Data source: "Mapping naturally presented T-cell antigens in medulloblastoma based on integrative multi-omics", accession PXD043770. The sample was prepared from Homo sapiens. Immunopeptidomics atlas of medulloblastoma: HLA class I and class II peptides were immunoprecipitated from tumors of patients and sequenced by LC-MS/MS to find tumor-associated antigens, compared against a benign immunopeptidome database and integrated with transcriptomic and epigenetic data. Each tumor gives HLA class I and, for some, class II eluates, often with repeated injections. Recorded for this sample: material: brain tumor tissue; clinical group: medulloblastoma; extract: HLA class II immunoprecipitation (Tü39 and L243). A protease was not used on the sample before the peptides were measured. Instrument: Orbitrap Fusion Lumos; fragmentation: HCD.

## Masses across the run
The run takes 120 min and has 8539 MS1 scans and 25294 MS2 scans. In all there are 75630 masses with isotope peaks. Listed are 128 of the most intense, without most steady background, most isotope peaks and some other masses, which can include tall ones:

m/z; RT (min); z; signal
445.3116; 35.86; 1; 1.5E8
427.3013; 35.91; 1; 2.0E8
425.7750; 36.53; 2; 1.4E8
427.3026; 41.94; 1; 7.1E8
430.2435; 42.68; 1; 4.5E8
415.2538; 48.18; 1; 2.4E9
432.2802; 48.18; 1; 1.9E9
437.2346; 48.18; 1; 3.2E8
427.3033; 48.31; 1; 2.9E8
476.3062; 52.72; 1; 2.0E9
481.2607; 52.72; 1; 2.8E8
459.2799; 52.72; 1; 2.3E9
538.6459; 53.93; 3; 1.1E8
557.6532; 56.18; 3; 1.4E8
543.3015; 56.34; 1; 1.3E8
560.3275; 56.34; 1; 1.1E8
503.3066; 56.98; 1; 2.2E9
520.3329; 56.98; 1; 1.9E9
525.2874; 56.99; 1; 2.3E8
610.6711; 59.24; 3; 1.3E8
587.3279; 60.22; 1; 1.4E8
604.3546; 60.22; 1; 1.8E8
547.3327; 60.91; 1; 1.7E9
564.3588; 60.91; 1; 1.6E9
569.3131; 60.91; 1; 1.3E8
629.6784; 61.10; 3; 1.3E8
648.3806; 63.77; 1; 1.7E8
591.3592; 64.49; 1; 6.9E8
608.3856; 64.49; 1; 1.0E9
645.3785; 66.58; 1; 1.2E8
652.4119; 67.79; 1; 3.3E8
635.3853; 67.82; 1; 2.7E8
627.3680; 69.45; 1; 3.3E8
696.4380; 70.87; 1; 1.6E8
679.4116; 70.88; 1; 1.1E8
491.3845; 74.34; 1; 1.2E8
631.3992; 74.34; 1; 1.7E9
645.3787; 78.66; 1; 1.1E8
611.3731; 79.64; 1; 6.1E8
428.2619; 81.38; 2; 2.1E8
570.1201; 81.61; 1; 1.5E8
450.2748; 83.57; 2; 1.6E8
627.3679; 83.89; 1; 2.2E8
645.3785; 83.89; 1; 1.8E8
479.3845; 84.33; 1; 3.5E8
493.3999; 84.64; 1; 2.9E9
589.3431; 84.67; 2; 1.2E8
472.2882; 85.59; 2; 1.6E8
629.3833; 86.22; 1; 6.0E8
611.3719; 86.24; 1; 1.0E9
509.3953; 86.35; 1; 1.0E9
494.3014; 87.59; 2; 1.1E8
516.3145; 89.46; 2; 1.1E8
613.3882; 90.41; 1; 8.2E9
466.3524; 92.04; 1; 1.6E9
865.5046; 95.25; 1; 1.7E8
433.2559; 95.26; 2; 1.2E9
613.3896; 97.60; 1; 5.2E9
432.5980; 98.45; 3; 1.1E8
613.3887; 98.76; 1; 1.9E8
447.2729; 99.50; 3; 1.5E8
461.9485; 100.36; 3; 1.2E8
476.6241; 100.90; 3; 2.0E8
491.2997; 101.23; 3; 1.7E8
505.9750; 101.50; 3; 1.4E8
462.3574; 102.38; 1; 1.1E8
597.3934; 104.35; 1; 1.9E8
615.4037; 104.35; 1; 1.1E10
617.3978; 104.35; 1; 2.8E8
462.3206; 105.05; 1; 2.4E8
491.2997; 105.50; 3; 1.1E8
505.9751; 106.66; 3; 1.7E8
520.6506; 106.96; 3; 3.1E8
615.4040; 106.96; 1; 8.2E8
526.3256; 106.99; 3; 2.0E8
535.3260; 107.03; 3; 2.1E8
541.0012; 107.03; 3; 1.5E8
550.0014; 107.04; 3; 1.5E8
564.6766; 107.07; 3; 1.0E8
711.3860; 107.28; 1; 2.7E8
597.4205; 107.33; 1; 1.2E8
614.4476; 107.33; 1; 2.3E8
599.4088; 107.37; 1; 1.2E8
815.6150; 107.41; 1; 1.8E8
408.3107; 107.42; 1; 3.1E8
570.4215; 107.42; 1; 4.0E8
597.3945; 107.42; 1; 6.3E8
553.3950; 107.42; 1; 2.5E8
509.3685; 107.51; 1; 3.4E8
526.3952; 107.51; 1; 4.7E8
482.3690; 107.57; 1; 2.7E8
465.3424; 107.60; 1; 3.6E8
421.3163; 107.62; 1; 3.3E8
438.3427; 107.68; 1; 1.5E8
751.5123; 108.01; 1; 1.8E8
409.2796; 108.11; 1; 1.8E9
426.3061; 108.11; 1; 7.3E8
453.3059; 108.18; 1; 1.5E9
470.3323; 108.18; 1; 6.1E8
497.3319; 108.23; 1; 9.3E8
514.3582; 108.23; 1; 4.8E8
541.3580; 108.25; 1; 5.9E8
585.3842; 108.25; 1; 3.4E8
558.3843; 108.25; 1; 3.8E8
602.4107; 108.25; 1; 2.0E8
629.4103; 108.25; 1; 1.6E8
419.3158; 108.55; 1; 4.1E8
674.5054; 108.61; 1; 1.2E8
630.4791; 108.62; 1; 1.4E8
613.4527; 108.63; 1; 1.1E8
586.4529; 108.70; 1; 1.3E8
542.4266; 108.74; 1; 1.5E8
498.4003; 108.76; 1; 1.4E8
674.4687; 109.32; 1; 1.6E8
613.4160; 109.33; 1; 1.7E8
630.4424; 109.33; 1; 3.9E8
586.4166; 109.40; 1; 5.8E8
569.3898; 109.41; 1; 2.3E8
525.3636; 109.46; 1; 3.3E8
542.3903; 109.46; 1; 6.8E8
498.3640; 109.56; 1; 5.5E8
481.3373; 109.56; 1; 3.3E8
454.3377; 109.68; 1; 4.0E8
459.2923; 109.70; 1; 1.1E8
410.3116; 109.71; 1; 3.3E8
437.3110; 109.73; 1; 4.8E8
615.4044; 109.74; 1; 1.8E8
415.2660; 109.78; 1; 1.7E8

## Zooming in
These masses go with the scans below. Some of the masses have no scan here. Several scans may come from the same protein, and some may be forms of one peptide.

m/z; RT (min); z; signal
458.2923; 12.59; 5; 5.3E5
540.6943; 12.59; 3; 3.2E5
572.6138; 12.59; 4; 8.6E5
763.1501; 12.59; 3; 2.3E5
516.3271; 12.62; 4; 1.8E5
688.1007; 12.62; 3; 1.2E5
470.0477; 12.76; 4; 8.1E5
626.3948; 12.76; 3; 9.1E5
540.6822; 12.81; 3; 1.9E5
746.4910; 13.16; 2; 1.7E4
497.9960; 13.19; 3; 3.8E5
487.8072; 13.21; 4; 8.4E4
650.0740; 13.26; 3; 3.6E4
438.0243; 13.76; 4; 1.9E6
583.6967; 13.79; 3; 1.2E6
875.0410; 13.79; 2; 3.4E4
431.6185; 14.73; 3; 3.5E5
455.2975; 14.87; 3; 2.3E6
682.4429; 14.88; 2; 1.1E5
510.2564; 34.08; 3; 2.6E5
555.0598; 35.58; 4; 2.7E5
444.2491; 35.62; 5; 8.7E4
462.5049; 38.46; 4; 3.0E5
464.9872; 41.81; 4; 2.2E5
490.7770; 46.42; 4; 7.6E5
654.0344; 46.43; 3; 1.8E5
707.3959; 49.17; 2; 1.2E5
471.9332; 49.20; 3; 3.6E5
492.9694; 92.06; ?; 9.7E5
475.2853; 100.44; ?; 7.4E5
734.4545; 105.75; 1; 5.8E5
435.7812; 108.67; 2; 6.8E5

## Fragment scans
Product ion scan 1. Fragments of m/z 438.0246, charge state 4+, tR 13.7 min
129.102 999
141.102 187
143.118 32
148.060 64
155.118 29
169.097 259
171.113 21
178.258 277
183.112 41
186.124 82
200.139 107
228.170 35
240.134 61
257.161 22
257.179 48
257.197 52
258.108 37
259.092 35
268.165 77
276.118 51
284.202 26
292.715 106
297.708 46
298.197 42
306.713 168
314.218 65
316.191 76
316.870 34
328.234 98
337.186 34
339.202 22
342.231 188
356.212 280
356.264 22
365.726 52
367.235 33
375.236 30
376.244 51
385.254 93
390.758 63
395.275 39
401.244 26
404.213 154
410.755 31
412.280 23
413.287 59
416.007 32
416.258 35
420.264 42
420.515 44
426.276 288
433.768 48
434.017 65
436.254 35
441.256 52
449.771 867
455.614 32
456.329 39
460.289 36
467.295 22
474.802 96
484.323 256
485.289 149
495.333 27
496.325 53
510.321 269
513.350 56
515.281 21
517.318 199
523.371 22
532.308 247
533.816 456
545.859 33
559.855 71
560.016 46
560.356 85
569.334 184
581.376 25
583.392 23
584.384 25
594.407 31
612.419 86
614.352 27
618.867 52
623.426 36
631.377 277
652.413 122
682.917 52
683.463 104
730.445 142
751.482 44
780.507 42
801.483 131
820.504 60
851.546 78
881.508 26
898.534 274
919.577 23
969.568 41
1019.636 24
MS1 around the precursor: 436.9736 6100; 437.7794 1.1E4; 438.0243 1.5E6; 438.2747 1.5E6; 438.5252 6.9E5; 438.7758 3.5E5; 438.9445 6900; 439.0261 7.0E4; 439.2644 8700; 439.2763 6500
Putative peptide: AKGKKVAPAPAVVKKQE (confidence 99%)
Protein: Large ribosomal subunit protein eL8 (RPL7A, P62424)
Explained peaks: y1 (148.06) | y2 (276.12) | y3 (404.21) | y4 (532.31) | y5 (631.38) | y5^2+ (316.19) | y6 (730.45) | y6^2+ (365.73) | y7 (801.48) | y7^2+ (401.24) | y8 (898.53) | y8^2+ (449.77) | y9 (969.57) | y9^2+ (485.29) | y10^2+ (533.82) | y10^3+ (356.21) | y11^2+ (569.33) | y12^2+ (618.87) | y13^2+ (682.92) | y13^3+ (455.61) | y15^3+ (517.32) | y16^3+ (560.02) | y16^4+ (420.26) | b2 (200.14) | b3 (257.16) | b4 (385.25) | b5 (513.35) | b5^2+ (257.18) | b6 (612.42) | b6^2+ (306.71) | b7^2+ (342.23) | b8 (780.51) | b8^2+ (390.76) | b9 (851.55) | b9^2+ (426.28) | b10^2+ (474.80) | b10^3+ (316.87) | b11 (1019.64) | b11^2+ (510.32) | b12^2+ (559.86) | y2-H2O (258.11) | y2-NH3 (259.09) | y4-NH3 (515.28) | y5-NH3 (614.35) | y8-NH3 (881.51) | y8-NH3^2+ (441.26) | b2-NH3 (183.11) | b3-NH3 (240.13) | b5-NH3 (496.33) | b6-H2O (594.41) | b6-H2O^2+ (297.71) | b6-NH3^2+ (298.20) | precursor-NH3^4+ (433.77) | internal AP-CO (141.10) | internal VA-CO (143.12) | internal AP (169.10) | internal VA (171.11) | internal KG (186.12) | internal KV (228.17) | internal KK (257.20) | internal VAP (268.17) | internal KGK (314.22) | internal APAP (337.19) | internal VAPA (339.20) | internal KKV (356.26) | internal PAVV (367.24) | internal GKKV (413.29) | internal PAPAV (436.25) | internal VKKQ (484.32) | internal PAVVKK (623.43) | y16^4+ iso1 (420.52) | precursor-NH3^4+ iso1 (434.02) | y16^3+ iso1 (560.36)

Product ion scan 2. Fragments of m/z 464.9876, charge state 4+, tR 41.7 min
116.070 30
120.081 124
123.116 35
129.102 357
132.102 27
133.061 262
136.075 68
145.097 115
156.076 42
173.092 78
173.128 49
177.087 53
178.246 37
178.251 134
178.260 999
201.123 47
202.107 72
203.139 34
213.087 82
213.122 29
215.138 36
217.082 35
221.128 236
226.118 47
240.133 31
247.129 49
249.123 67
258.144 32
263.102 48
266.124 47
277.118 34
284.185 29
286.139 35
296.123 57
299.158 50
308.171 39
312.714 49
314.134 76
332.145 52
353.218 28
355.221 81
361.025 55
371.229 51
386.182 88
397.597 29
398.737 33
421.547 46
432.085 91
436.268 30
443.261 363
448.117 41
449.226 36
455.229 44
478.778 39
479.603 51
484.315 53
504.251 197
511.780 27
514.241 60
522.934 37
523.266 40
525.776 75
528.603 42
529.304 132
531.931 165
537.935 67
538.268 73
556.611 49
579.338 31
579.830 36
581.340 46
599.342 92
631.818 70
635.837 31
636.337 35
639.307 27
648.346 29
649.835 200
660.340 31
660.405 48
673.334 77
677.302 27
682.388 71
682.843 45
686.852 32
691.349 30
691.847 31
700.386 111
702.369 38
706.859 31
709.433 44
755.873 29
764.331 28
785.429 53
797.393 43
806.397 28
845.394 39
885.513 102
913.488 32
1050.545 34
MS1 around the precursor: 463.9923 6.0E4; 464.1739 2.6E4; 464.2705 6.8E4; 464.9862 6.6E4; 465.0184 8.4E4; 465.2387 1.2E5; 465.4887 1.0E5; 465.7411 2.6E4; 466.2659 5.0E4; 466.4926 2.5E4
Putative peptide: TFHQYSVKLGHPDTLN (confidence 99%)
Protein: Protein S100-A9 (S100A9, P06702)
Explained peaks: y1 (133.06) | b2 (249.12) | b3 (386.18) | b4 (514.24) | b5 (677.30) | b6 (764.33) | b11^2+ (649.84) | b13^2+ (755.87) | b13^3+ (504.25) | b14^2+ (806.40) | b14^3+ (537.94) | b7-H2O (845.39) | b14-H2O^2+ (797.39) | a2 (221.13) | internal PDT-H2O (296.12) | internal LGH (308.17) | internal PDT (314.13) | internal KLGH (436.27) | imm. F (120.08) | imm. Y (136.08) | b14^3+ iso1 (538.27)
Another precursor seems to contribute: KELLDTVTAPQKNLKSA, charge 4, m/z 464.77; its peaks: y2 (177.09) | b2 (258.14) | b3 (371.23) | b4 (484.32) | b5 (599.34) | y6 (660.41) | b6 (700.39) | y8 (885.51)

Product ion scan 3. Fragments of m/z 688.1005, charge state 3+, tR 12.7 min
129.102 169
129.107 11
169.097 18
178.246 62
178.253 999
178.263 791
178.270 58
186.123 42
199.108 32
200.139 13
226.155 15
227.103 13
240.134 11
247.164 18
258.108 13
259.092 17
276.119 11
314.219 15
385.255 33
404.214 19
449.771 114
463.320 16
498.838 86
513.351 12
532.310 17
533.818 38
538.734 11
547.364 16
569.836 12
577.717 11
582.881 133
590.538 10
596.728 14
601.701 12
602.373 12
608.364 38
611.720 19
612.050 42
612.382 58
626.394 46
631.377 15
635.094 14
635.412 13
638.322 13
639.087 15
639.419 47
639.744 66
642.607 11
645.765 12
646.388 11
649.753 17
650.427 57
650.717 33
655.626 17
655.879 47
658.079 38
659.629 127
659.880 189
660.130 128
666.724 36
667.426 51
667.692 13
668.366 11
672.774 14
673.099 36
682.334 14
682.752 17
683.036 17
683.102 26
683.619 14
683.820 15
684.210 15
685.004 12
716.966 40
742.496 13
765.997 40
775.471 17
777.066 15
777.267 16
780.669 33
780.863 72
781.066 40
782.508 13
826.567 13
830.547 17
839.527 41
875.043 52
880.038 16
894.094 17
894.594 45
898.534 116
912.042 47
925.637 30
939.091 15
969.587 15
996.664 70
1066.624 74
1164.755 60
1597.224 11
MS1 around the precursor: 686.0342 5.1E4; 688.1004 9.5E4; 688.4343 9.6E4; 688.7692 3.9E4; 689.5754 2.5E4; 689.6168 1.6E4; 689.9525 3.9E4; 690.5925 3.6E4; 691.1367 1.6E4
Relative to scan 1, this peptide measures about 313.21 Da heavier. Shared peaks include scan 1's y2, y3, y4, y5, y8, y8^2+, y9 and y10^2+. Shifted by that mass, divided by the ion's charge: scan 1's b2 to 513.35 (b5 here), b5 to 826.57 (b8 here), b6 to 925.64 (b9 here), b6^2+ to 463.32 (b9^2+ here), b7^2+ to 498.84 (b10^2+ here).
Putative peptide: GKKAKGKKVAPAPAVVKKQE (confidence 99%)
Protein: Large ribosomal subunit protein eL8 (RPL7A, P62424)
Explained peaks: y2 (276.12) | y3 (404.21) | y4 (532.31) | y5 (631.38) | y8 (898.53) | y8^2+ (449.77) | y9 (969.59) | y10 (1066.62) | y10^2+ (533.82) | y15^2+ (775.47) | y16^2+ (839.53) | y17^2+ (875.04) | y18^2+ (939.09) | y18^3+ (626.39) | b2 (186.12) | b3 (314.22) | b4 (385.26) | b5 (513.35) | b8 (826.57) | b9 (925.64) | b9^2+ (463.32) | b10 (996.66) | b10^2+ (498.84) | b11^2+ (547.36) | b12 (1164.76) | b12^2+ (582.88) | b16^2+ (766.00) | b18^2+ (894.09) | y2-H2O (258.11) | y2-NH3 (259.09) | b2-NH3 (169.10) | internal APA (240.13)

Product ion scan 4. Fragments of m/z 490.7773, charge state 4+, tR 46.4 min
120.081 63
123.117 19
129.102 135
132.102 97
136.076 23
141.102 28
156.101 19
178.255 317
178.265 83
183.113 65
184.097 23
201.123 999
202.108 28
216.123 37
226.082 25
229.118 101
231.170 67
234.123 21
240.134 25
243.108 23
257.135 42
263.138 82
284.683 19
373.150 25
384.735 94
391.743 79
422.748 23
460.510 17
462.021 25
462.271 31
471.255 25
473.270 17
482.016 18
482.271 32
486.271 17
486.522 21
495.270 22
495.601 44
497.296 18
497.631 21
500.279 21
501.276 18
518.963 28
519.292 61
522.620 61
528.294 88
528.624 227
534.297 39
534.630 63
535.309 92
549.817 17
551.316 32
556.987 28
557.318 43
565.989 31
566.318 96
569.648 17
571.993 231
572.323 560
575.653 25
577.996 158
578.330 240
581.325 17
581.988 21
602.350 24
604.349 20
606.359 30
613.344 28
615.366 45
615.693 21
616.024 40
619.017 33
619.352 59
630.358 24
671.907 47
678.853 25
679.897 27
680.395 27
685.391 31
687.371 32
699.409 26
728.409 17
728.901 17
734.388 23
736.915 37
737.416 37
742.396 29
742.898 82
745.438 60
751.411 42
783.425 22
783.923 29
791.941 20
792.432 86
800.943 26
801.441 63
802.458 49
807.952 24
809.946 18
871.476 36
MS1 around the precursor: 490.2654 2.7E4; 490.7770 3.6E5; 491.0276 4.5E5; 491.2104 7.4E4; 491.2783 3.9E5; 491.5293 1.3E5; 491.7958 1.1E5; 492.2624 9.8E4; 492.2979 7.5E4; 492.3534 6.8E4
Putative peptide: DLQNFLKKENKNEKVI (confidence 99%)
Protein: Protein S100-A9 (S100A9, P06702)
Explained peaks: y1 (132.10) | y2 (231.17) | y5 (602.35) | y7^2+ (422.75) | y9^2+ (551.32) | y10^2+ (615.37) | y11^2+ (671.91) | y12^2+ (745.44) | y12^3+ (497.30) | y13^2+ (802.46) | y13^3+ (535.31) | y14^3+ (578.00) | y15^3+ (615.69) | y15^4+ (462.02) | b2 (229.12) | y10-H2O^2+ (606.36) | a2 (201.12) | precursor-H2O^4+ (486.27) | precursor-NH3^4+ (486.52) | internal NEKV (471.26) | internal KKEN (500.28) | imm. F (120.08) | y15^4+ iso1 (462.27) | y12^3+ iso1 (497.63) | y14^3+ iso1 (578.33) | y15^3+ iso1 (616.02)

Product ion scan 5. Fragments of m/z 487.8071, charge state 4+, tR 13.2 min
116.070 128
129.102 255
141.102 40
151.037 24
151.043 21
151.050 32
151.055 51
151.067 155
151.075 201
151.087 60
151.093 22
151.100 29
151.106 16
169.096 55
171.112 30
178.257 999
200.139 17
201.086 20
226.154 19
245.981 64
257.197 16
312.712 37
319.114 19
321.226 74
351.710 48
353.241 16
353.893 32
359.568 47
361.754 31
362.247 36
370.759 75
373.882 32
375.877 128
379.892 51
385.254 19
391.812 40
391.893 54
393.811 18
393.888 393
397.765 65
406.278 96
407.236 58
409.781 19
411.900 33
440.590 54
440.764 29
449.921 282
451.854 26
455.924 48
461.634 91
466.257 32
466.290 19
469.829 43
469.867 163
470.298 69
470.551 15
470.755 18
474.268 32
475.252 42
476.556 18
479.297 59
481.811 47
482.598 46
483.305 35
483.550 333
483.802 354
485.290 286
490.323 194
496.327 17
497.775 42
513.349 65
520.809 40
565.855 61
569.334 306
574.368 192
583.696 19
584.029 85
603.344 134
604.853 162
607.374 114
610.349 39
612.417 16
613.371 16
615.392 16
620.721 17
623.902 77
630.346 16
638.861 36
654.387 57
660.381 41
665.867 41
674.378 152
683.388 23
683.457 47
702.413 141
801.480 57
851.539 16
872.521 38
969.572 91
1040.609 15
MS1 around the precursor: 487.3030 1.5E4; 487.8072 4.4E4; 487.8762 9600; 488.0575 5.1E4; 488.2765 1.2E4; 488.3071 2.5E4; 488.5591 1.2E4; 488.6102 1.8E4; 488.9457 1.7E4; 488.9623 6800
Compared with scan 1, this peptide measures about 199.13 Da heavier. Moved by the same mass, divided by the ion's charge: scan 1's b6^2+ to 406.28 (b8^2+ here), b8^2+ to 490.32 (b10^2+ here), b10^2+ to 574.37 (b12^2+ here), y2 to 475.25 (y4 here), y3 to 603.34 (y5 here).
Putative peptide: KAKGKKVAPAPAVVKKQEA (confidence 99%)
Protein: Large ribosomal subunit protein eL8 (RPL7A, P62424)
Explained peaks: y4 (475.25) | y5 (603.34) | y6 (702.41) | y6^2+ (351.71) | y7 (801.48) | y8 (872.52) | y9 (969.57) | y9^2+ (485.29) | y10 (1040.61) | y10^2+ (520.81) | y11^2+ (569.33) | y11^3+ (379.89) | y12^2+ (604.85) | y13^2+ (654.39) | y17^3+ (583.70) | y18^3+ (607.37) | b2 (200.14) | b4 (385.25) | b5 (513.35) | b6^2+ (321.23) | b7^2+ (370.76) | b8^2+ (406.28) | b10^2+ (490.32) | b11^3+ (359.57) | b12^2+ (574.37) | b13^2+ (623.90) | y2-H2O (201.09) | b5-NH3 (496.33) | b6-NH3^2+ (312.71) | b7-H2O^2+ (361.75) | b7-NH3^2+ (362.25) | b8-NH3^2+ (397.77) | b10-NH3^2+ (481.81) | b12-NH3^2+ (565.86) | b13-NH3^2+ (615.39) | precursor-H2O^4+ (483.31) | precursor-NH3^4+ (483.55) | precursor-NH3^4+ iso1 (483.80)

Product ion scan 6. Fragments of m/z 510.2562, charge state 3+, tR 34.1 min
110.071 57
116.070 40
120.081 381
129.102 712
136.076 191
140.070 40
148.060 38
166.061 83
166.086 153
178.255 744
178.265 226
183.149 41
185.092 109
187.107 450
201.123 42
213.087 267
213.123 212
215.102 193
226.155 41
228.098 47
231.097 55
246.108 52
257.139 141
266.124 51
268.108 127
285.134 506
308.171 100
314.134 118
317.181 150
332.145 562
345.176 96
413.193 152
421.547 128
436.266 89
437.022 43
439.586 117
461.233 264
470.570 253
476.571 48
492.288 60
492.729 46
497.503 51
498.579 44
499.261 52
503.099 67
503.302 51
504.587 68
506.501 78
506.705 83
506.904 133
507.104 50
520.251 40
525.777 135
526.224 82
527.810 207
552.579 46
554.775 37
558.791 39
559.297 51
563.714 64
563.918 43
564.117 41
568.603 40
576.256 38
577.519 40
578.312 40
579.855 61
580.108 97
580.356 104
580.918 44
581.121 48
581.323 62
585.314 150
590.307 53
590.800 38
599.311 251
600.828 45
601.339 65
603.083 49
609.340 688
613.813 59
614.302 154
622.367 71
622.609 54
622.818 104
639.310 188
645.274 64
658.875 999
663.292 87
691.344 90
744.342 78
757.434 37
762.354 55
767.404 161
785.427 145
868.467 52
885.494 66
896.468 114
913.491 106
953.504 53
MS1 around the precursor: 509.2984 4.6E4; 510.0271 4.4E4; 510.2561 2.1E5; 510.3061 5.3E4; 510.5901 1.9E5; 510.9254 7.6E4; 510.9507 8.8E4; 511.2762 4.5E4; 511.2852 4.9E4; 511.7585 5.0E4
Putative peptide: FHQYSVKLGHPDT (confidence 99%)
Protein: Protein S100-A9 (S100A9, P06702)
Explained peaks: y3 (332.15) | y5 (526.22) | y6 (639.31) | y7 (767.40) | y9 (953.50) | y10^2+ (558.79) | y11^2+ (622.82) | y12^2+ (691.34) | y12^3+ (461.23) | b2 (285.13) | b3 (413.19) | b4 (576.26) | b5 (663.29) | b6 (762.35) | b10^2+ (599.31) | y3-H2O (314.13) | y11-H2O^2+ (613.81) | y11-NH3^2+ (614.30) | b5-H2O (645.27) | b6-H2O (744.34) | b10-H2O^2+ (590.31) | b10-NH3^2+ (590.80) | a2 (257.14) | internal LGH (308.17) | internal KLGH (436.27) | imm. H (110.07) | imm. F (120.08) | imm. Y (136.08) | y10^2+ iso1 (559.30)

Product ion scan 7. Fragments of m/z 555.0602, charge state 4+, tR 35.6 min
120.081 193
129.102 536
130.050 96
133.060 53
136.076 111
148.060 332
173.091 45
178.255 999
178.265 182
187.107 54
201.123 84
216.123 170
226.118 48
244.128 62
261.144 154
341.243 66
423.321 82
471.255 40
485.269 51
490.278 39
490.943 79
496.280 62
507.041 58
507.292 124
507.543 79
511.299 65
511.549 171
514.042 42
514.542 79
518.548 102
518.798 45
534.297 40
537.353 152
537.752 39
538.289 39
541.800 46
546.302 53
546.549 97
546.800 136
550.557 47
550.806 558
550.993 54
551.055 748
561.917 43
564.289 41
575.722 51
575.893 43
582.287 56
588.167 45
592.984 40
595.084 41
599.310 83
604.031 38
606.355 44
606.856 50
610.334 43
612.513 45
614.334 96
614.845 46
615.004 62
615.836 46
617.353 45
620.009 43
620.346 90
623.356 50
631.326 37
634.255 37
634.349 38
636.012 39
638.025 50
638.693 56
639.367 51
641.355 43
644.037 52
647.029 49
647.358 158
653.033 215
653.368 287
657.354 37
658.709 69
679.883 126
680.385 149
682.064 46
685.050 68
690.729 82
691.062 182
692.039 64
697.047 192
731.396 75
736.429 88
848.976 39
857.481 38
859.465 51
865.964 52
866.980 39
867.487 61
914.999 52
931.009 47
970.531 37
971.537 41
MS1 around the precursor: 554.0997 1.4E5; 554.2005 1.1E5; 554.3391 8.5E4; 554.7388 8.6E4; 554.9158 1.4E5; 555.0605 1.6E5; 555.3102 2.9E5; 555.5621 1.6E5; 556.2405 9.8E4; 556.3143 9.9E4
Putative peptide: KDLQNFLKKENKNEKVIE (confidence 99%)
Protein: Protein S100-A9 (S100A9, P06702)
Explained peaks: y1 (148.06) | y2 (261.14) | y5 (617.35) | y6 (731.40) | y10^2+ (615.84) | y12^2+ (736.43) | y14^2+ (866.98) | y15^2+ (931.01) | y16^3+ (658.71) | y17^3+ (697.05) | b2 (244.13) | b4 (485.27) | b5 (599.31) | b7 (859.47) | b12^3+ (496.28) | b13^3+ (534.30) | b15^3+ (620.01) | b16^3+ (653.03) | b17^3+ (690.73) | y1-H2O (130.05) | b2-H2O (226.12) | b5-NH3 (582.29) | b8-NH3 (970.53) | b10-NH3^2+ (614.33) | precursor-H2O^4+ (550.56) | precursor-NH3^4+ (550.81) | internal NEKV (471.26) | imm. F (120.08) | precursor-NH3^4+ iso1 (551.06) | b15^3+ iso1 (620.35) | b16^3+ iso1 (653.37) | b17^3+ iso1 (691.06) | y14^2+ iso1 (867.49) | b8-NH3 iso1 (971.54)

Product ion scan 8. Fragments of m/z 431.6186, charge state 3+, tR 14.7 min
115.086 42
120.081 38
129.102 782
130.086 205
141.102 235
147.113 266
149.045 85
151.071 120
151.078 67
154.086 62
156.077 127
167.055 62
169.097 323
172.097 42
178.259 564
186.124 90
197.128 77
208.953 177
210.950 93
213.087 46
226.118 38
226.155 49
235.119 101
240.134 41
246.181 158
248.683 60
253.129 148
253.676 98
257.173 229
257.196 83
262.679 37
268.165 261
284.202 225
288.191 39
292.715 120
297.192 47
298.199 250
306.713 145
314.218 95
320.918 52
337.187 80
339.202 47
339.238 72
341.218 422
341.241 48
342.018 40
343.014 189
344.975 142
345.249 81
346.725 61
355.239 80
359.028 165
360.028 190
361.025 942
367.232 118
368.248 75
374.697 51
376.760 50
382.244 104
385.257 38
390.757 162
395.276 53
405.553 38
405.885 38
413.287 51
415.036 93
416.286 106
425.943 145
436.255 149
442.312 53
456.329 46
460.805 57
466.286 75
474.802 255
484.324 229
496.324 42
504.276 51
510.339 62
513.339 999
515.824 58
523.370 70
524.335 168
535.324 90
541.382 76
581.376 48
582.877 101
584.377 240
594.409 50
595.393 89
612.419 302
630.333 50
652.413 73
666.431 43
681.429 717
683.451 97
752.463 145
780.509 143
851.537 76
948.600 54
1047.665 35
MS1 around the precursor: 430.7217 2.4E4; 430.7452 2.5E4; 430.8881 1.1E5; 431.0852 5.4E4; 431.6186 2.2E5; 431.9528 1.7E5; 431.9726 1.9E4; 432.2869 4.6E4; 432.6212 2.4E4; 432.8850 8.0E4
Against scan 1, this peptide measures about 456.24 Da lighter. Shifted by that mass, divided by the ion's charge: scan 1's y7 to 345.25 (y3 here), y9 to 513.34 (y5 here), y9^2+ to 257.17 (y5^2+ here), y11^2+ to 341.22 (y7^2+ here).
Putative peptide: KGKKVAPAPAVVK (confidence 99%)
Protein: Large ribosomal subunit protein eL8 (RPL7A, P62424)
Explained peaks: y1 (147.11) | y2 (246.18) | y3 (345.25) | y4 (416.29) | y5 (513.34) | y5^2+ (257.17) | y6 (584.38) | y7 (681.43) | y7^2+ (341.22) | y8 (752.46) | y9 (851.54) | y12^2+ (582.88) | b2 (186.12) | b3 (314.22) | b4 (442.31) | b5 (541.38) | b6 (612.42) | b6^2+ (306.71) | b7^2+ (355.24) | b8 (780.51) | b8^2+ (390.76) | b10 (948.60) | b10^2+ (474.80) | b11 (1047.67) | b11^2+ (524.34) | y1-H2O (129.10) | y1-NH3 (130.09) | b2-NH3 (169.10) | b3-NH3 (297.19) | b5-H2O (523.37) | b5-NH3^2+ (262.68) | b6-H2O (594.41) | b6-NH3 (595.39) | b6-NH3^2+ (298.20) | b7-NH3^2+ (346.73) | b8-NH3^2+ (382.24) | b10-NH3^2+ (466.29) | b11-NH3^2+ (515.82) | precursor-NH3^3+ (425.94) | internal APA (240.13) | internal KK (257.20) | internal VAP (268.17) | internal APAP (337.19) | internal VAPA (339.20) | internal PAVV (367.23) | internal GKKV (413.29) | internal PAPAV (436.26) | internal PAPAVV (535.32)

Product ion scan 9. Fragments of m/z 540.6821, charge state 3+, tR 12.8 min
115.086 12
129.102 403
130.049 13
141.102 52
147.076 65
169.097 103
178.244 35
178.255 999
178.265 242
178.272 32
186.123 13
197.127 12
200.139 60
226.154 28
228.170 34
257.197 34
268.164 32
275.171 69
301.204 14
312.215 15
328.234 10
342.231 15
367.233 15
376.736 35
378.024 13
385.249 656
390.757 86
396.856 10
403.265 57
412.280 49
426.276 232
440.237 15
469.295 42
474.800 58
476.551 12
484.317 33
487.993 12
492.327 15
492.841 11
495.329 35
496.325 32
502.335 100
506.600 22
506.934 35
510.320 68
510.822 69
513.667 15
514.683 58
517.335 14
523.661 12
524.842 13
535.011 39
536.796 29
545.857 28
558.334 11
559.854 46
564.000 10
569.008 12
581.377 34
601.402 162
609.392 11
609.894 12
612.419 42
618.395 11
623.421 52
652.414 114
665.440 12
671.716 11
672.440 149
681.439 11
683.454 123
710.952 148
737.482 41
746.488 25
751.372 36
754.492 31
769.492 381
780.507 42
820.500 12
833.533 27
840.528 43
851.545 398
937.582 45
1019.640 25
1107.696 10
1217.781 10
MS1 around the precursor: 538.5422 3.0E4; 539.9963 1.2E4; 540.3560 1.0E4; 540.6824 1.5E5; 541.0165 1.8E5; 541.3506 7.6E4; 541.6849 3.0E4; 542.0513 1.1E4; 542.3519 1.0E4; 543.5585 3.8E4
Relative to scan 1, the neutral mass is about 129.04 Da lighter. The peaks in common include scan 1's b8, b8^2+, b9, b9^2+, b10^2+, b11, b11^2+ and b12^2+. Moved by the same mass: scan 1's y2 to 147.08 (y1 here), y3 to 275.17 (y2 here), y4 to 403.27 (y3 here), y5 to 502.34 (y4 here), y6 to 601.40 (y5 here).
Putative peptide: AKGKKVAPAPAVVKKQ (confidence 98%)
Protein: Large ribosomal subunit protein eL8 (RPL7A, P62424)
Explained peaks: y1 (147.08) | y2 (275.17) | y3 (403.27) | y4 (502.34) | y5 (601.40) | y5^2+ (301.20) | y6 (672.44) | y7 (769.49) | y8 (840.53) | y9 (937.58) | y9^2+ (469.30) | y11 (1107.70) | y12^2+ (618.40) | y14^2+ (710.95) | b2 (200.14) | b6 (612.42) | b7 (683.45) | b7^2+ (342.23) | b8 (780.51) | b8^2+ (390.76) | b9 (851.55) | b9^2+ (426.28) | b10^2+ (474.80) | b11 (1019.64) | b11^2+ (510.32) | b12^2+ (559.85) | b13 (1217.78) | b13^2+ (609.39) | b15^2+ (737.48) | y1-NH3 (130.05) | y7-NH3^2+ (376.74) | b5-NH3 (496.33) | b7-H2O (665.44) | b9-H2O (833.53) | precursor-NH3^3+ (535.01) | internal AP-CO (141.10) | internal AP (169.10) | internal KG (186.12) | internal KV (228.17) | internal KK (257.20) | internal VAP (268.16) | internal PAVV (367.23) | internal PAVVK (495.33) | internal PAVVKK (623.42) | b11^2+ iso1 (510.82) | b13^2+ iso1 (609.89)

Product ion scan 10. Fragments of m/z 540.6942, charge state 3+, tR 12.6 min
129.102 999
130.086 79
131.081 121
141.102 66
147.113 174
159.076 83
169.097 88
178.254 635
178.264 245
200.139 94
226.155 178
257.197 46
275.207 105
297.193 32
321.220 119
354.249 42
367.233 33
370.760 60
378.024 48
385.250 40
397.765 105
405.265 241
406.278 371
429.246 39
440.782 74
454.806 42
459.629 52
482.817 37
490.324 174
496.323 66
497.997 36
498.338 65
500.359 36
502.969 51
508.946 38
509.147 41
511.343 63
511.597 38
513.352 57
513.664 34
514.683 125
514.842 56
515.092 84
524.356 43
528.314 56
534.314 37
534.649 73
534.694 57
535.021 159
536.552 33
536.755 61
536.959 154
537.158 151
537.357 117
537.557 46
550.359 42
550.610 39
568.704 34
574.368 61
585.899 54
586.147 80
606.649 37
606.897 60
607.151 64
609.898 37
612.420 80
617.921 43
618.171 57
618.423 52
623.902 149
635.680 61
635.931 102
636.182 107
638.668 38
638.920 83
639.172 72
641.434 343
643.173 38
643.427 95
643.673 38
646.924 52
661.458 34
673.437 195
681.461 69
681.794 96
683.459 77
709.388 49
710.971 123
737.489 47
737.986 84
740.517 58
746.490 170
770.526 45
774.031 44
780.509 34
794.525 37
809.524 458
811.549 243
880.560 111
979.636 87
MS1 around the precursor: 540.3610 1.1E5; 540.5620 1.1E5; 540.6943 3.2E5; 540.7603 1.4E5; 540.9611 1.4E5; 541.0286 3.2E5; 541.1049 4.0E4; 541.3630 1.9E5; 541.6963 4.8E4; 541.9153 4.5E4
Relative to scan 8, the neutral mass is about 327.23 Da heavier. Shared peaks include that scan's y1. Moved by the same mass, divided by the ion's charge: that scan's b2 to 513.35 (b5 here), y12^2+ to 746.49 (y15^2+ here).
Putative peptide: KAKGKKVAPAPAVVKK (confidence 99%)
Protein: Large ribosomal subunit protein eL8 (RPL7A, P62424)
Explained peaks: y1 (147.11) | y2 (275.21) | y8 (809.52) | y8^2+ (405.27) | y9 (880.56) | y9^2+ (440.78) | y13^2+ (646.92) | y14^2+ (710.97) | y15^2+ (746.49) | y15^3+ (498.00) | b2 (200.14) | b5 (513.35) | b7 (740.52) | b7^2+ (370.76) | b8 (811.55) | b8^2+ (406.28) | b9^2+ (454.81) | b10 (979.64) | b10^2+ (490.32) | b12^2+ (574.37) | b13^2+ (623.90) | b14^2+ (673.44) | b15^2+ (737.49) | y1-H2O (129.10) | y1-NH3 (130.09) | y2-H2O (257.20) | y12-NH3^2+ (609.90) | b5-NH3 (496.32) | b8-NH3 (794.53) | b8-NH3^2+ (397.77) | precursor-H2O^3+ (534.69) | precursor-NH3^3+ (535.02) | internal AP-CO (141.10) | internal AP (169.10) | internal PAVV (367.23) | b15^2+ iso1 (737.99)

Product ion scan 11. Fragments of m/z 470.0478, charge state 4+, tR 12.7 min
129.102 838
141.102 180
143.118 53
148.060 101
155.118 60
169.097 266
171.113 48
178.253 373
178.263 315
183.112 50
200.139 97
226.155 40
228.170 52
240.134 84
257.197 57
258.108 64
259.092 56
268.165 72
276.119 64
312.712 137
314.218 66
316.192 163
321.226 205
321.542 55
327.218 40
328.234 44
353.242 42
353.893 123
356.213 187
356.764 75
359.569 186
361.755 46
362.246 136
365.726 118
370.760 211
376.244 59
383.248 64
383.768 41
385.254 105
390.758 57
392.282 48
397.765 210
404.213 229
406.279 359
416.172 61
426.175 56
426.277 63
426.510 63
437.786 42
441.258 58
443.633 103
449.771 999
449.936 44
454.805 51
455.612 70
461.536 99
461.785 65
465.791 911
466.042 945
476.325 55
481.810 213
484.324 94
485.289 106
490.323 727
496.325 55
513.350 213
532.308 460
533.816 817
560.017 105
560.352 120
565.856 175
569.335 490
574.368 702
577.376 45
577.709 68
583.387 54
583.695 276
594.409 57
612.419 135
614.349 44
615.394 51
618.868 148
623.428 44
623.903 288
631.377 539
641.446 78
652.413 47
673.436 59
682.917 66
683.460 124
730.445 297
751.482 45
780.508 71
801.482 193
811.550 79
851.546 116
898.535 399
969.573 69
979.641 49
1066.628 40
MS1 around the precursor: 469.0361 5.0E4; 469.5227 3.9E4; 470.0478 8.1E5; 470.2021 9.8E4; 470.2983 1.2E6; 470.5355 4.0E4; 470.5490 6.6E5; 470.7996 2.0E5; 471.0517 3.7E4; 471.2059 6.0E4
Against scan 5, this peptide measures about 71.04 Da lighter. The peaks in common include scan 5's b5, b6^2+, b7^2+, b8^2+, b10^2+, b11^3+, b12^2+ and b13^2+. Moved by the same mass, divided by the ion's charge: that scan's y4 to 404.21 (y3 here), y5 to 532.31 (y4 here), y6 to 631.38 (y5 here), y6^2+ to 316.19 (y5^2+ here), y7 to 730.45 (y6 here).
Putative peptide: KAKGKKVAPAPAVVKKQE (confidence 99%)
Protein: Large ribosomal subunit protein eL8 (RPL7A, P62424)
Explained peaks: y1 (148.06) | y2 (276.12) | y3 (404.21) | y4 (532.31) | y5 (631.38) | y5^2+ (316.19) | y6 (730.45) | y6^2+ (365.73) | y7 (801.48) | y8 (898.54) | y8^2+ (449.77) | y9 (969.57) | y9^2+ (485.29) | y10 (1066.63) | y10^2+ (533.82) | y10^3+ (356.21) | y11^2+ (569.34) | y12^2+ (618.87) | y13^2+ (682.92) | y13^3+ (455.61) | y16^3+ (560.02) | y17^3+ (583.70) | b2 (200.14) | b3 (328.23) | b4 (385.25) | b5 (513.35) | b6 (641.45) | b6^2+ (321.23) | b7^2+ (370.76) | b8 (811.55) | b8^2+ (406.28) | b9^2+ (454.81) | b10 (979.64) | b10^2+ (490.32) | b10^3+ (327.22) | b11^3+ (359.57) | b12^2+ (574.37) | b12^3+ (383.25) | b13^2+ (623.90) | b14^2+ (673.44) | b17^3+ (577.38) | y2-H2O (258.11) | y2-NH3 (259.09) | y5-NH3 (614.35) | y8-NH3^2+ (441.26) | b2-NH3 (183.11) | b5-NH3 (496.33) | b6-NH3^2+ (312.71) | b7-H2O^2+ (361.76) | b7-NH3^2+ (362.25) | b8-NH3^2+ (397.77) | b10-NH3^2+ (481.81) | b12-NH3^2+ (565.86) | b13-NH3^2+ (615.39) | precursor-NH3^4+ (465.79) | internal AP-CO (141.10) | internal VA-CO (143.12) | internal AP (169.10) | internal VA (171.11) | internal KV (228.17) | internal APA (240.13) | internal KK (257.20) | internal VAP (268.17) | internal KGK (314.22) | internal VKKQ (484.32) | internal PAVVKK (623.43) | precursor-NH3^4+ iso1 (466.04) | y16^3+ iso1 (560.35) | b17^3+ iso1 (577.71)

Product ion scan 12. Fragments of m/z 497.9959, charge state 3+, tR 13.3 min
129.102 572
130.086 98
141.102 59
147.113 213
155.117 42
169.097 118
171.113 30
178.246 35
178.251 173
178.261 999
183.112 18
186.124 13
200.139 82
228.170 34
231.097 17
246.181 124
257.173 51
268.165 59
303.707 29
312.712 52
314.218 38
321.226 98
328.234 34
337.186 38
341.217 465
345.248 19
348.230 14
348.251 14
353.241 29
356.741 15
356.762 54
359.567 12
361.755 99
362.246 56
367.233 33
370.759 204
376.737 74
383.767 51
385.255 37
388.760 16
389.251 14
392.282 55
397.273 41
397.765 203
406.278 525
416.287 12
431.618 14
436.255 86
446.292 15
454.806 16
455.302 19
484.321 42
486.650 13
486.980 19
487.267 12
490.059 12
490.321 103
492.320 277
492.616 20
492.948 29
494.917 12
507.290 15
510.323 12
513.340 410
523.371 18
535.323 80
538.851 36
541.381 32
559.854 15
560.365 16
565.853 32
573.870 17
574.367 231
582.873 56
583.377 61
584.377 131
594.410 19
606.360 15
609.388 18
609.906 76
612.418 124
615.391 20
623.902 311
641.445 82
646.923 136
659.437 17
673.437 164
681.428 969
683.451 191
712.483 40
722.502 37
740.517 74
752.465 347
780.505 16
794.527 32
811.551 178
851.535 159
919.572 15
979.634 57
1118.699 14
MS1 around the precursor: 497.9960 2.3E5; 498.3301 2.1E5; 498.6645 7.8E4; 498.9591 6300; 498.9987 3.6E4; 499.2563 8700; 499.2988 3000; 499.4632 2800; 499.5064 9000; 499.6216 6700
Against scan 10, this peptide measures about 128.09 Da lighter. Shared peaks include that scan's b8^2+, b9^2+, b10, b10^2+, b12^2+, b13^2+, b14^2+ and y1. Shifted by that mass, divided by the ion's charge: scan 10's b5 to 385.26 (b4 here), y8 to 681.43 (y7 here), y8^2+ to 341.22 (y7^2+ here), y9 to 752.47 (y8 here), y9^2+ to 376.74 (y8^2+ here).
Putative peptide: KAKGKKVAPAPAVVK (confidence 99%)
Protein: Large ribosomal subunit protein eL8 (RPL7A, P62424)
Explained peaks: y1 (147.11) | y2 (246.18) | y3 (345.25) | y4 (416.29) | y5 (513.34) | y5^2+ (257.17) | y6 (584.38) | y7 (681.43) | y7^2+ (341.22) | y8 (752.47) | y8^2+ (376.74) | y9 (851.54) | y12^2+ (582.87) | y13^2+ (646.92) | y13^3+ (431.62) | b2 (200.14) | b3 (328.23) | b4 (385.26) | b6 (641.45) | b6^2+ (321.23) | b7 (740.52) | b7^2+ (370.76) | b8 (811.55) | b8^2+ (406.28) | b9^2+ (454.81) | b10 (979.63) | b10^2+ (490.32) | b11^2+ (538.85) | b12^2+ (574.37) | b13^2+ (623.90) | b14^2+ (673.44) | y1-H2O (129.10) | y1-NH3 (130.09) | y2-H2O (228.17) | b2-NH3 (183.11) | b6-NH3^2+ (312.71) | b7-H2O (722.50) | b7-H2O^2+ (361.76) | b7-NH3^2+ (362.25) | b8-NH3 (794.53) | b8-H2O^2+ (397.27) | b8-NH3^2+ (397.77) | b9-NH3^2+ (446.29) | b12-NH3^2+ (565.85) | b13-NH3^2+ (615.39) | precursor-NH3^3+ (492.32) | internal AP-CO (141.10) | internal AP (169.10) | internal VA (171.11) | internal KG (186.12) | internal VAP (268.17) | internal KGK (314.22) | internal APAP (337.19) | internal PAVV (367.23) | internal PAPAV (436.26) | internal PAPAVV (535.32) | y12^2+ iso1 (583.38)

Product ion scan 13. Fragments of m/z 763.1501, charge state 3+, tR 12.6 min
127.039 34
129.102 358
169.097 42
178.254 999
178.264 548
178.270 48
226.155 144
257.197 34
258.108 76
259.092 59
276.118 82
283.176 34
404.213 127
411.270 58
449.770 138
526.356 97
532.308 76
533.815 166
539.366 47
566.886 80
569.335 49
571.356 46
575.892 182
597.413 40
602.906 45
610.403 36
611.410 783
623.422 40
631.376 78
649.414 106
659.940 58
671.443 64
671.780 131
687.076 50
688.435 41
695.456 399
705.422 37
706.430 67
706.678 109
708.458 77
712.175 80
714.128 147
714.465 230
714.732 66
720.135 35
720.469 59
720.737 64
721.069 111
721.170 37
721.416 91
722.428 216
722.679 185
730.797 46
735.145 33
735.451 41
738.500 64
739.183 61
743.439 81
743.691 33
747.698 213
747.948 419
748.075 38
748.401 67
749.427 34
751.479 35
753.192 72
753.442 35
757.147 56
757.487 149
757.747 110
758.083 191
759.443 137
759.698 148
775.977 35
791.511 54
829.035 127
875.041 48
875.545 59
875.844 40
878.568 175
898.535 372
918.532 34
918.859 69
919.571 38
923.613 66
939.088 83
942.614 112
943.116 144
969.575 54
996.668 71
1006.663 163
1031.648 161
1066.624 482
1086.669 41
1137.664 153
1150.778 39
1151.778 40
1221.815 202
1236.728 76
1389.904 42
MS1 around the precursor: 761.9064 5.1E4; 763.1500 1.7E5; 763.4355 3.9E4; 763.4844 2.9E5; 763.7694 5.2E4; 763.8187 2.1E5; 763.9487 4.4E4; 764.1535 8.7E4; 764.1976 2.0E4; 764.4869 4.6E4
Against scan 3, this peptide measures about 225.15 Da heavier. Recurring here: scan 3's y5, y8, y8^2+, y9, y10, y10^2+, y17^2+ and y18^2+. Moved by the same mass: that scan's b2 to 411.27 (b4 here), b3 to 539.37 (b5 here), b4 to 610.40 (b6 here), b5 to 738.50 (b7 here), b9 to 1150.78 (b11 here).
Putative peptide: PKGKKAKGKKVAPAPAVVKKQE (confidence 99%)
Protein: Large ribosomal subunit protein eL8 (RPL7A, P62424)
Explained peaks: y2 (276.12) | y3 (404.21) | y4 (532.31) | y5 (631.38) | y8 (898.54) | y8^2+ (449.77) | y9 (969.58) | y10 (1066.62) | y10^2+ (533.82) | y11 (1137.66) | y11^2+ (569.34) | y12 (1236.73) | y17^2+ (875.04) | y18^2+ (939.09) | y20^2+ (1031.65) | y21^3+ (730.80) | b2 (226.16) | b3 (283.18) | b4 (411.27) | b5 (539.37) | b6 (610.40) | b7 (738.50) | b9 (923.61) | b10^2+ (526.36) | b11 (1150.78) | b11^2+ (575.89) | b12 (1221.82) | b12^2+ (611.41) | b13^2+ (659.94) | b14 (1389.90) | b14^2+ (695.46) | b17^2+ (829.04) | b18^2+ (878.57) | b19^2+ (942.61) | b20^2+ (1006.66) | y2-H2O (258.11) | y2-NH3 (259.09) | b11-H2O^2+ (566.89) | precursor-H2O^3+ (757.15) | internal AP (169.10) | internal KK (257.20) | internal PAVVKK (623.42) | precursor-H2O^3+ iso1 (757.49) | y17^2+ iso1 (875.55) | b19^2+ iso1 (943.12) | b11 iso1 (1151.78)

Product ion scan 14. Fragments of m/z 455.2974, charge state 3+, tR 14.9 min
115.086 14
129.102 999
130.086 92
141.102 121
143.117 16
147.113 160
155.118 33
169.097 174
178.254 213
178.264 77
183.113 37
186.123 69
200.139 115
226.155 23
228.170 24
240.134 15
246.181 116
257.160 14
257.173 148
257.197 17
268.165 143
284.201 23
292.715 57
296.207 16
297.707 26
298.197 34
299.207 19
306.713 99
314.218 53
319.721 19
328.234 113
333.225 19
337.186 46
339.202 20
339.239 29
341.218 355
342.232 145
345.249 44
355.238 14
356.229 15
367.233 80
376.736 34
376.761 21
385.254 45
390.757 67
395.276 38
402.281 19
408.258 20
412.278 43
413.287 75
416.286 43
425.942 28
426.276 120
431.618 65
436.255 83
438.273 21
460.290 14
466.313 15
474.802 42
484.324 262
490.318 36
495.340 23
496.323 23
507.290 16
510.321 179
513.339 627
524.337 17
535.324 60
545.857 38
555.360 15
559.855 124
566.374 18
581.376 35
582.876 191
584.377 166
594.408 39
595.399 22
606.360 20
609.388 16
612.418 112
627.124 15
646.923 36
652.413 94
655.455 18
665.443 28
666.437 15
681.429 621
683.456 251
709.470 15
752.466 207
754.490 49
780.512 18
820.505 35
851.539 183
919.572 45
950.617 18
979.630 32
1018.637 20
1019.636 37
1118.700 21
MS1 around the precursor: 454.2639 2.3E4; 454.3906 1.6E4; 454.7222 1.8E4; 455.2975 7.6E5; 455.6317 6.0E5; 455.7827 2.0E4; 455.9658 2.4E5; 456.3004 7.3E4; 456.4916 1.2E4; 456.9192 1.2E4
Compared with scan 8, this peptide measures about 71.04 Da heavier. Recurring here: scan 8's y4, y5, y5^2+, y6, y7, y7^2+, y8 and y12^2+. Moved by the same mass, divided by the ion's charge: scan 8's b2 to 257.16 (b3 here), b3 to 385.25 (b4 here), b5 to 612.42 (b6 here), b6 to 683.46 (b7 here), b6^2+ to 342.23 (b7^2+ here).
Putative peptide: AKGKKVAPAPAVVK (confidence 99%)
Protein: Large ribosomal subunit protein eL8 (RPL7A, P62424)
Explained peaks: y1 (147.11) | y2 (246.18) | y3 (345.25) | y4 (416.29) | y5 (513.34) | y5^2+ (257.17) | y6 (584.38) | y7 (681.43) | y7^2+ (341.22) | y8 (752.47) | y8^2+ (376.74) | y10 (979.63) | y10^2+ (490.32) | y12^2+ (582.88) | y13^2+ (646.92) | y13^3+ (431.62) | b2 (200.14) | b3 (257.16) | b4 (385.25) | b6 (612.42) | b6^2+ (306.71) | b7 (683.46) | b7^2+ (342.23) | b8 (780.51) | b8^2+ (390.76) | b9 (851.54) | b9^2+ (426.28) | b10^2+ (474.80) | b11 (1019.64) | b11^2+ (510.32) | b12 (1118.70) | b12^2+ (559.86) | b13^2+ (609.39) | y1-H2O (129.10) | y1-NH3 (130.09) | y2-H2O (228.17) | y11-NH3^2+ (545.86) | b2-NH3 (183.11) | b3-NH3 (240.13) | b5-H2O (495.34) | b5-NH3 (496.32) | b6-H2O (594.41) | b6-H2O^2+ (297.71) | b6-NH3^2+ (298.20) | b7-H2O (665.44) | b7-H2O^2+ (333.23) | internal AP-CO (141.10) | internal AP (169.10) | internal KG (186.12) | internal KK (257.20) | internal VAP (268.17) | internal KVA (299.21) | internal KGK (314.22) | internal APAP (337.19) | internal VAPA (339.20) | internal PAVV (367.23) | internal GKKV (413.29) | internal PAPAV (436.26) | internal PAPAVV (535.32)

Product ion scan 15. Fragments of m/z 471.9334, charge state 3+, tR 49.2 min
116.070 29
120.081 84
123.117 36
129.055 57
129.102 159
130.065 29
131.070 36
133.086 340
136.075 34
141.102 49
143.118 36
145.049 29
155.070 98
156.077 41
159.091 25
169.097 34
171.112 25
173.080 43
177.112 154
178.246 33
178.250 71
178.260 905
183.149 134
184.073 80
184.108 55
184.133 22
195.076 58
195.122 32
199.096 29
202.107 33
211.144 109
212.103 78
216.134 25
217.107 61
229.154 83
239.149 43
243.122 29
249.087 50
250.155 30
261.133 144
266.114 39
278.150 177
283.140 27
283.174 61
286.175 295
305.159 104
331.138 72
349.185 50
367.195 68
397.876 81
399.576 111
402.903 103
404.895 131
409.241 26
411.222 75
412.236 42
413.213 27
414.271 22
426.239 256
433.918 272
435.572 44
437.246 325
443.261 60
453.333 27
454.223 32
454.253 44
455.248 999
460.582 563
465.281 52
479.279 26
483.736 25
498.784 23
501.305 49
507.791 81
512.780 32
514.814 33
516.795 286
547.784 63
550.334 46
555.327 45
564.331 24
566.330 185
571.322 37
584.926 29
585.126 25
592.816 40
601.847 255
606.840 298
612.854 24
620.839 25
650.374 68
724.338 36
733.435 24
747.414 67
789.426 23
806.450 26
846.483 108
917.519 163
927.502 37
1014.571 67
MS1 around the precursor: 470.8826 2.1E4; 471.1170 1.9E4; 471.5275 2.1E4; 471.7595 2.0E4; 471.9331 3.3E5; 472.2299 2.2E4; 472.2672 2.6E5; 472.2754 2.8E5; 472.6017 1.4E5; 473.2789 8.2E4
Putative peptide: NPAVFRDLSKPIG (confidence 99%)
Protein: Neurobeachin-like protein 2 (NBEAL2, Q6ZNJ1) (or a close relative)
Explained peaks: y3 (286.18) | y4 (414.27) | y5 (501.31) | y8^2+ (443.26) | y9^2+ (516.80) | y10^2+ (566.33) | y11^2+ (601.85) | y12^2+ (650.37) | y12^3+ (433.92) | b2 (212.10) | b3 (283.14) | y2-H2O (171.11) | y9-H2O (1014.57) | y9-H2O^2+ (507.79) | b2-NH3 (195.08) | b3-NH3 (266.11) | a2 (184.11) | imm. F (120.08)

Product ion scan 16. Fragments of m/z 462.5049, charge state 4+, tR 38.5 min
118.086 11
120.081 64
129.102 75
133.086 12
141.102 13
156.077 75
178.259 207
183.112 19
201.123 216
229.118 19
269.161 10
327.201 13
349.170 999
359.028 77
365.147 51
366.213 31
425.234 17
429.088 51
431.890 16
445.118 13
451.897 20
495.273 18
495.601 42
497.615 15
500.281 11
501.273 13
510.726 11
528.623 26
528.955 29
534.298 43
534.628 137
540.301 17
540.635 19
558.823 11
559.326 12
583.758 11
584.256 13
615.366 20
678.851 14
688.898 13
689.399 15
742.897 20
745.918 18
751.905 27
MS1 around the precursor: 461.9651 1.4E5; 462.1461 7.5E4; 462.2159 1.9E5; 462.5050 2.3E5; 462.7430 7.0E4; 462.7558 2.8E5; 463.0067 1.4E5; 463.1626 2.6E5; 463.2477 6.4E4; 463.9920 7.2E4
Compared with scan 4, this peptide measures about 113.09 Da lighter. The peaks in common include that scan's b2. Moved by the same mass, divided by the ion's charge: that scan's y10^2+ to 558.82 (y9^2+ here), y11^2+ to 615.37 (y10^2+ here), y12^2+ to 688.90 (y11^2+ here), y13^2+ to 745.92 (y12^2+ here), y13^3+ to 497.62 (y12^3+ here).
Putative peptide: DLQNFLKKENKNEKV (confidence 99%)
Protein: Protein S100-A9 (S100A9, P06702)
Explained peaks: y1 (118.09) | y9^2+ (558.82) | y10^2+ (615.37) | y11^2+ (688.90) | y12^2+ (745.92) | y12^3+ (497.62) | y13^3+ (540.30) | b2 (229.12) | a2 (201.12) | imm. F (120.08) | y13^3+ iso1 (540.64) | y9^2+ iso1 (559.33) | y11^2+ iso1 (689.40)

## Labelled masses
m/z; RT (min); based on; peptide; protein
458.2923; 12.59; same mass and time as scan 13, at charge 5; PKGKKAKGKKVAPAPAVVKKQE; RPL7A
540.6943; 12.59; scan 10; KAKGKKVAPAPAVVKK; RPL7A
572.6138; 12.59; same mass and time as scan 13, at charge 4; PKGKKAKGKKVAPAPAVVKKQE; RPL7A
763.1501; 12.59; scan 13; PKGKKAKGKKVAPAPAVVKKQE; RPL7A
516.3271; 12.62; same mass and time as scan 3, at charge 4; GKKAKGKKVAPAPAVVKKQE; RPL7A
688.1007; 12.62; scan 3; GKKAKGKKVAPAPAVVKKQE; RPL7A
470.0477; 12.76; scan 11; KAKGKKVAPAPAVVKKQE; RPL7A
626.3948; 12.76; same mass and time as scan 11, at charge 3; KAKGKKVAPAPAVVKKQE; RPL7A
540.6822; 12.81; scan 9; AKGKKVAPAPAVVKKQ; RPL7A
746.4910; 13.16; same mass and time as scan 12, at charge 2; KAKGKKVAPAPAVVK; RPL7A
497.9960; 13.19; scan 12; KAKGKKVAPAPAVVK; RPL7A
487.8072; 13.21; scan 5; KAKGKKVAPAPAVVKKQEA; RPL7A
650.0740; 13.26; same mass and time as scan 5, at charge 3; KAKGKKVAPAPAVVKKQEA; RPL7A
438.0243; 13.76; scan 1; AKGKKVAPAPAVVKKQE; RPL7A
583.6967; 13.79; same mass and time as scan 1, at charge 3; AKGKKVAPAPAVVKKQE; RPL7A
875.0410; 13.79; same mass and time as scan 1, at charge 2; AKGKKVAPAPAVVKKQE; RPL7A
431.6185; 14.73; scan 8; KGKKVAPAPAVVK; RPL7A
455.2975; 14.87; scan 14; AKGKKVAPAPAVVK; RPL7A
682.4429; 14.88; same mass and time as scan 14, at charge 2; AKGKKVAPAPAVVK; RPL7A
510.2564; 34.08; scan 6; FHQYSVKLGHPDT; S100A9
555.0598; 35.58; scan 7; KDLQNFLKKENKNEKVIE; S100A9
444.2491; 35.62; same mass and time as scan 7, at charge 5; KDLQNFLKKENKNEKVIE; S100A9
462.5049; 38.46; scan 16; DLQNFLKKENKNEKV; S100A9
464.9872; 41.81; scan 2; TFHQYSVKLGHPDTLN; S100A9
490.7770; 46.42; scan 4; DLQNFLKKENKNEKVI; S100A9
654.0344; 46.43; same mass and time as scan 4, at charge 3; DLQNFLKKENKNEKVI; S100A9
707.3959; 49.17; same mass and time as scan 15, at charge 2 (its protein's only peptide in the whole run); NPAVFRDLSKPIG; NBEAL2 (or a close relative) (rests on one peptide)
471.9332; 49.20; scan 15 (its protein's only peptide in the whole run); NPAVFRDLSKPIG; NBEAL2 (or a close relative) (rests on one peptide)
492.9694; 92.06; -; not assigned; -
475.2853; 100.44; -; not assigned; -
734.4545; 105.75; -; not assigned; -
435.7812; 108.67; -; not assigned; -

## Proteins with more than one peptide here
- Scans 1, 3, 5, 8, 9, 10, 11, 12, 13 and 14: 10 peptides of Large ribosomal subunit protein eL8 (RPL7A, P62424). These scans cover residues 2-24 of its 266 residues.
- Scans 2, 4, 6, 7 and 16: 5 peptides of Protein S100-A9 (S100A9, P06702). These scans cover residues 18-33 and 43-60 of its 114 residues.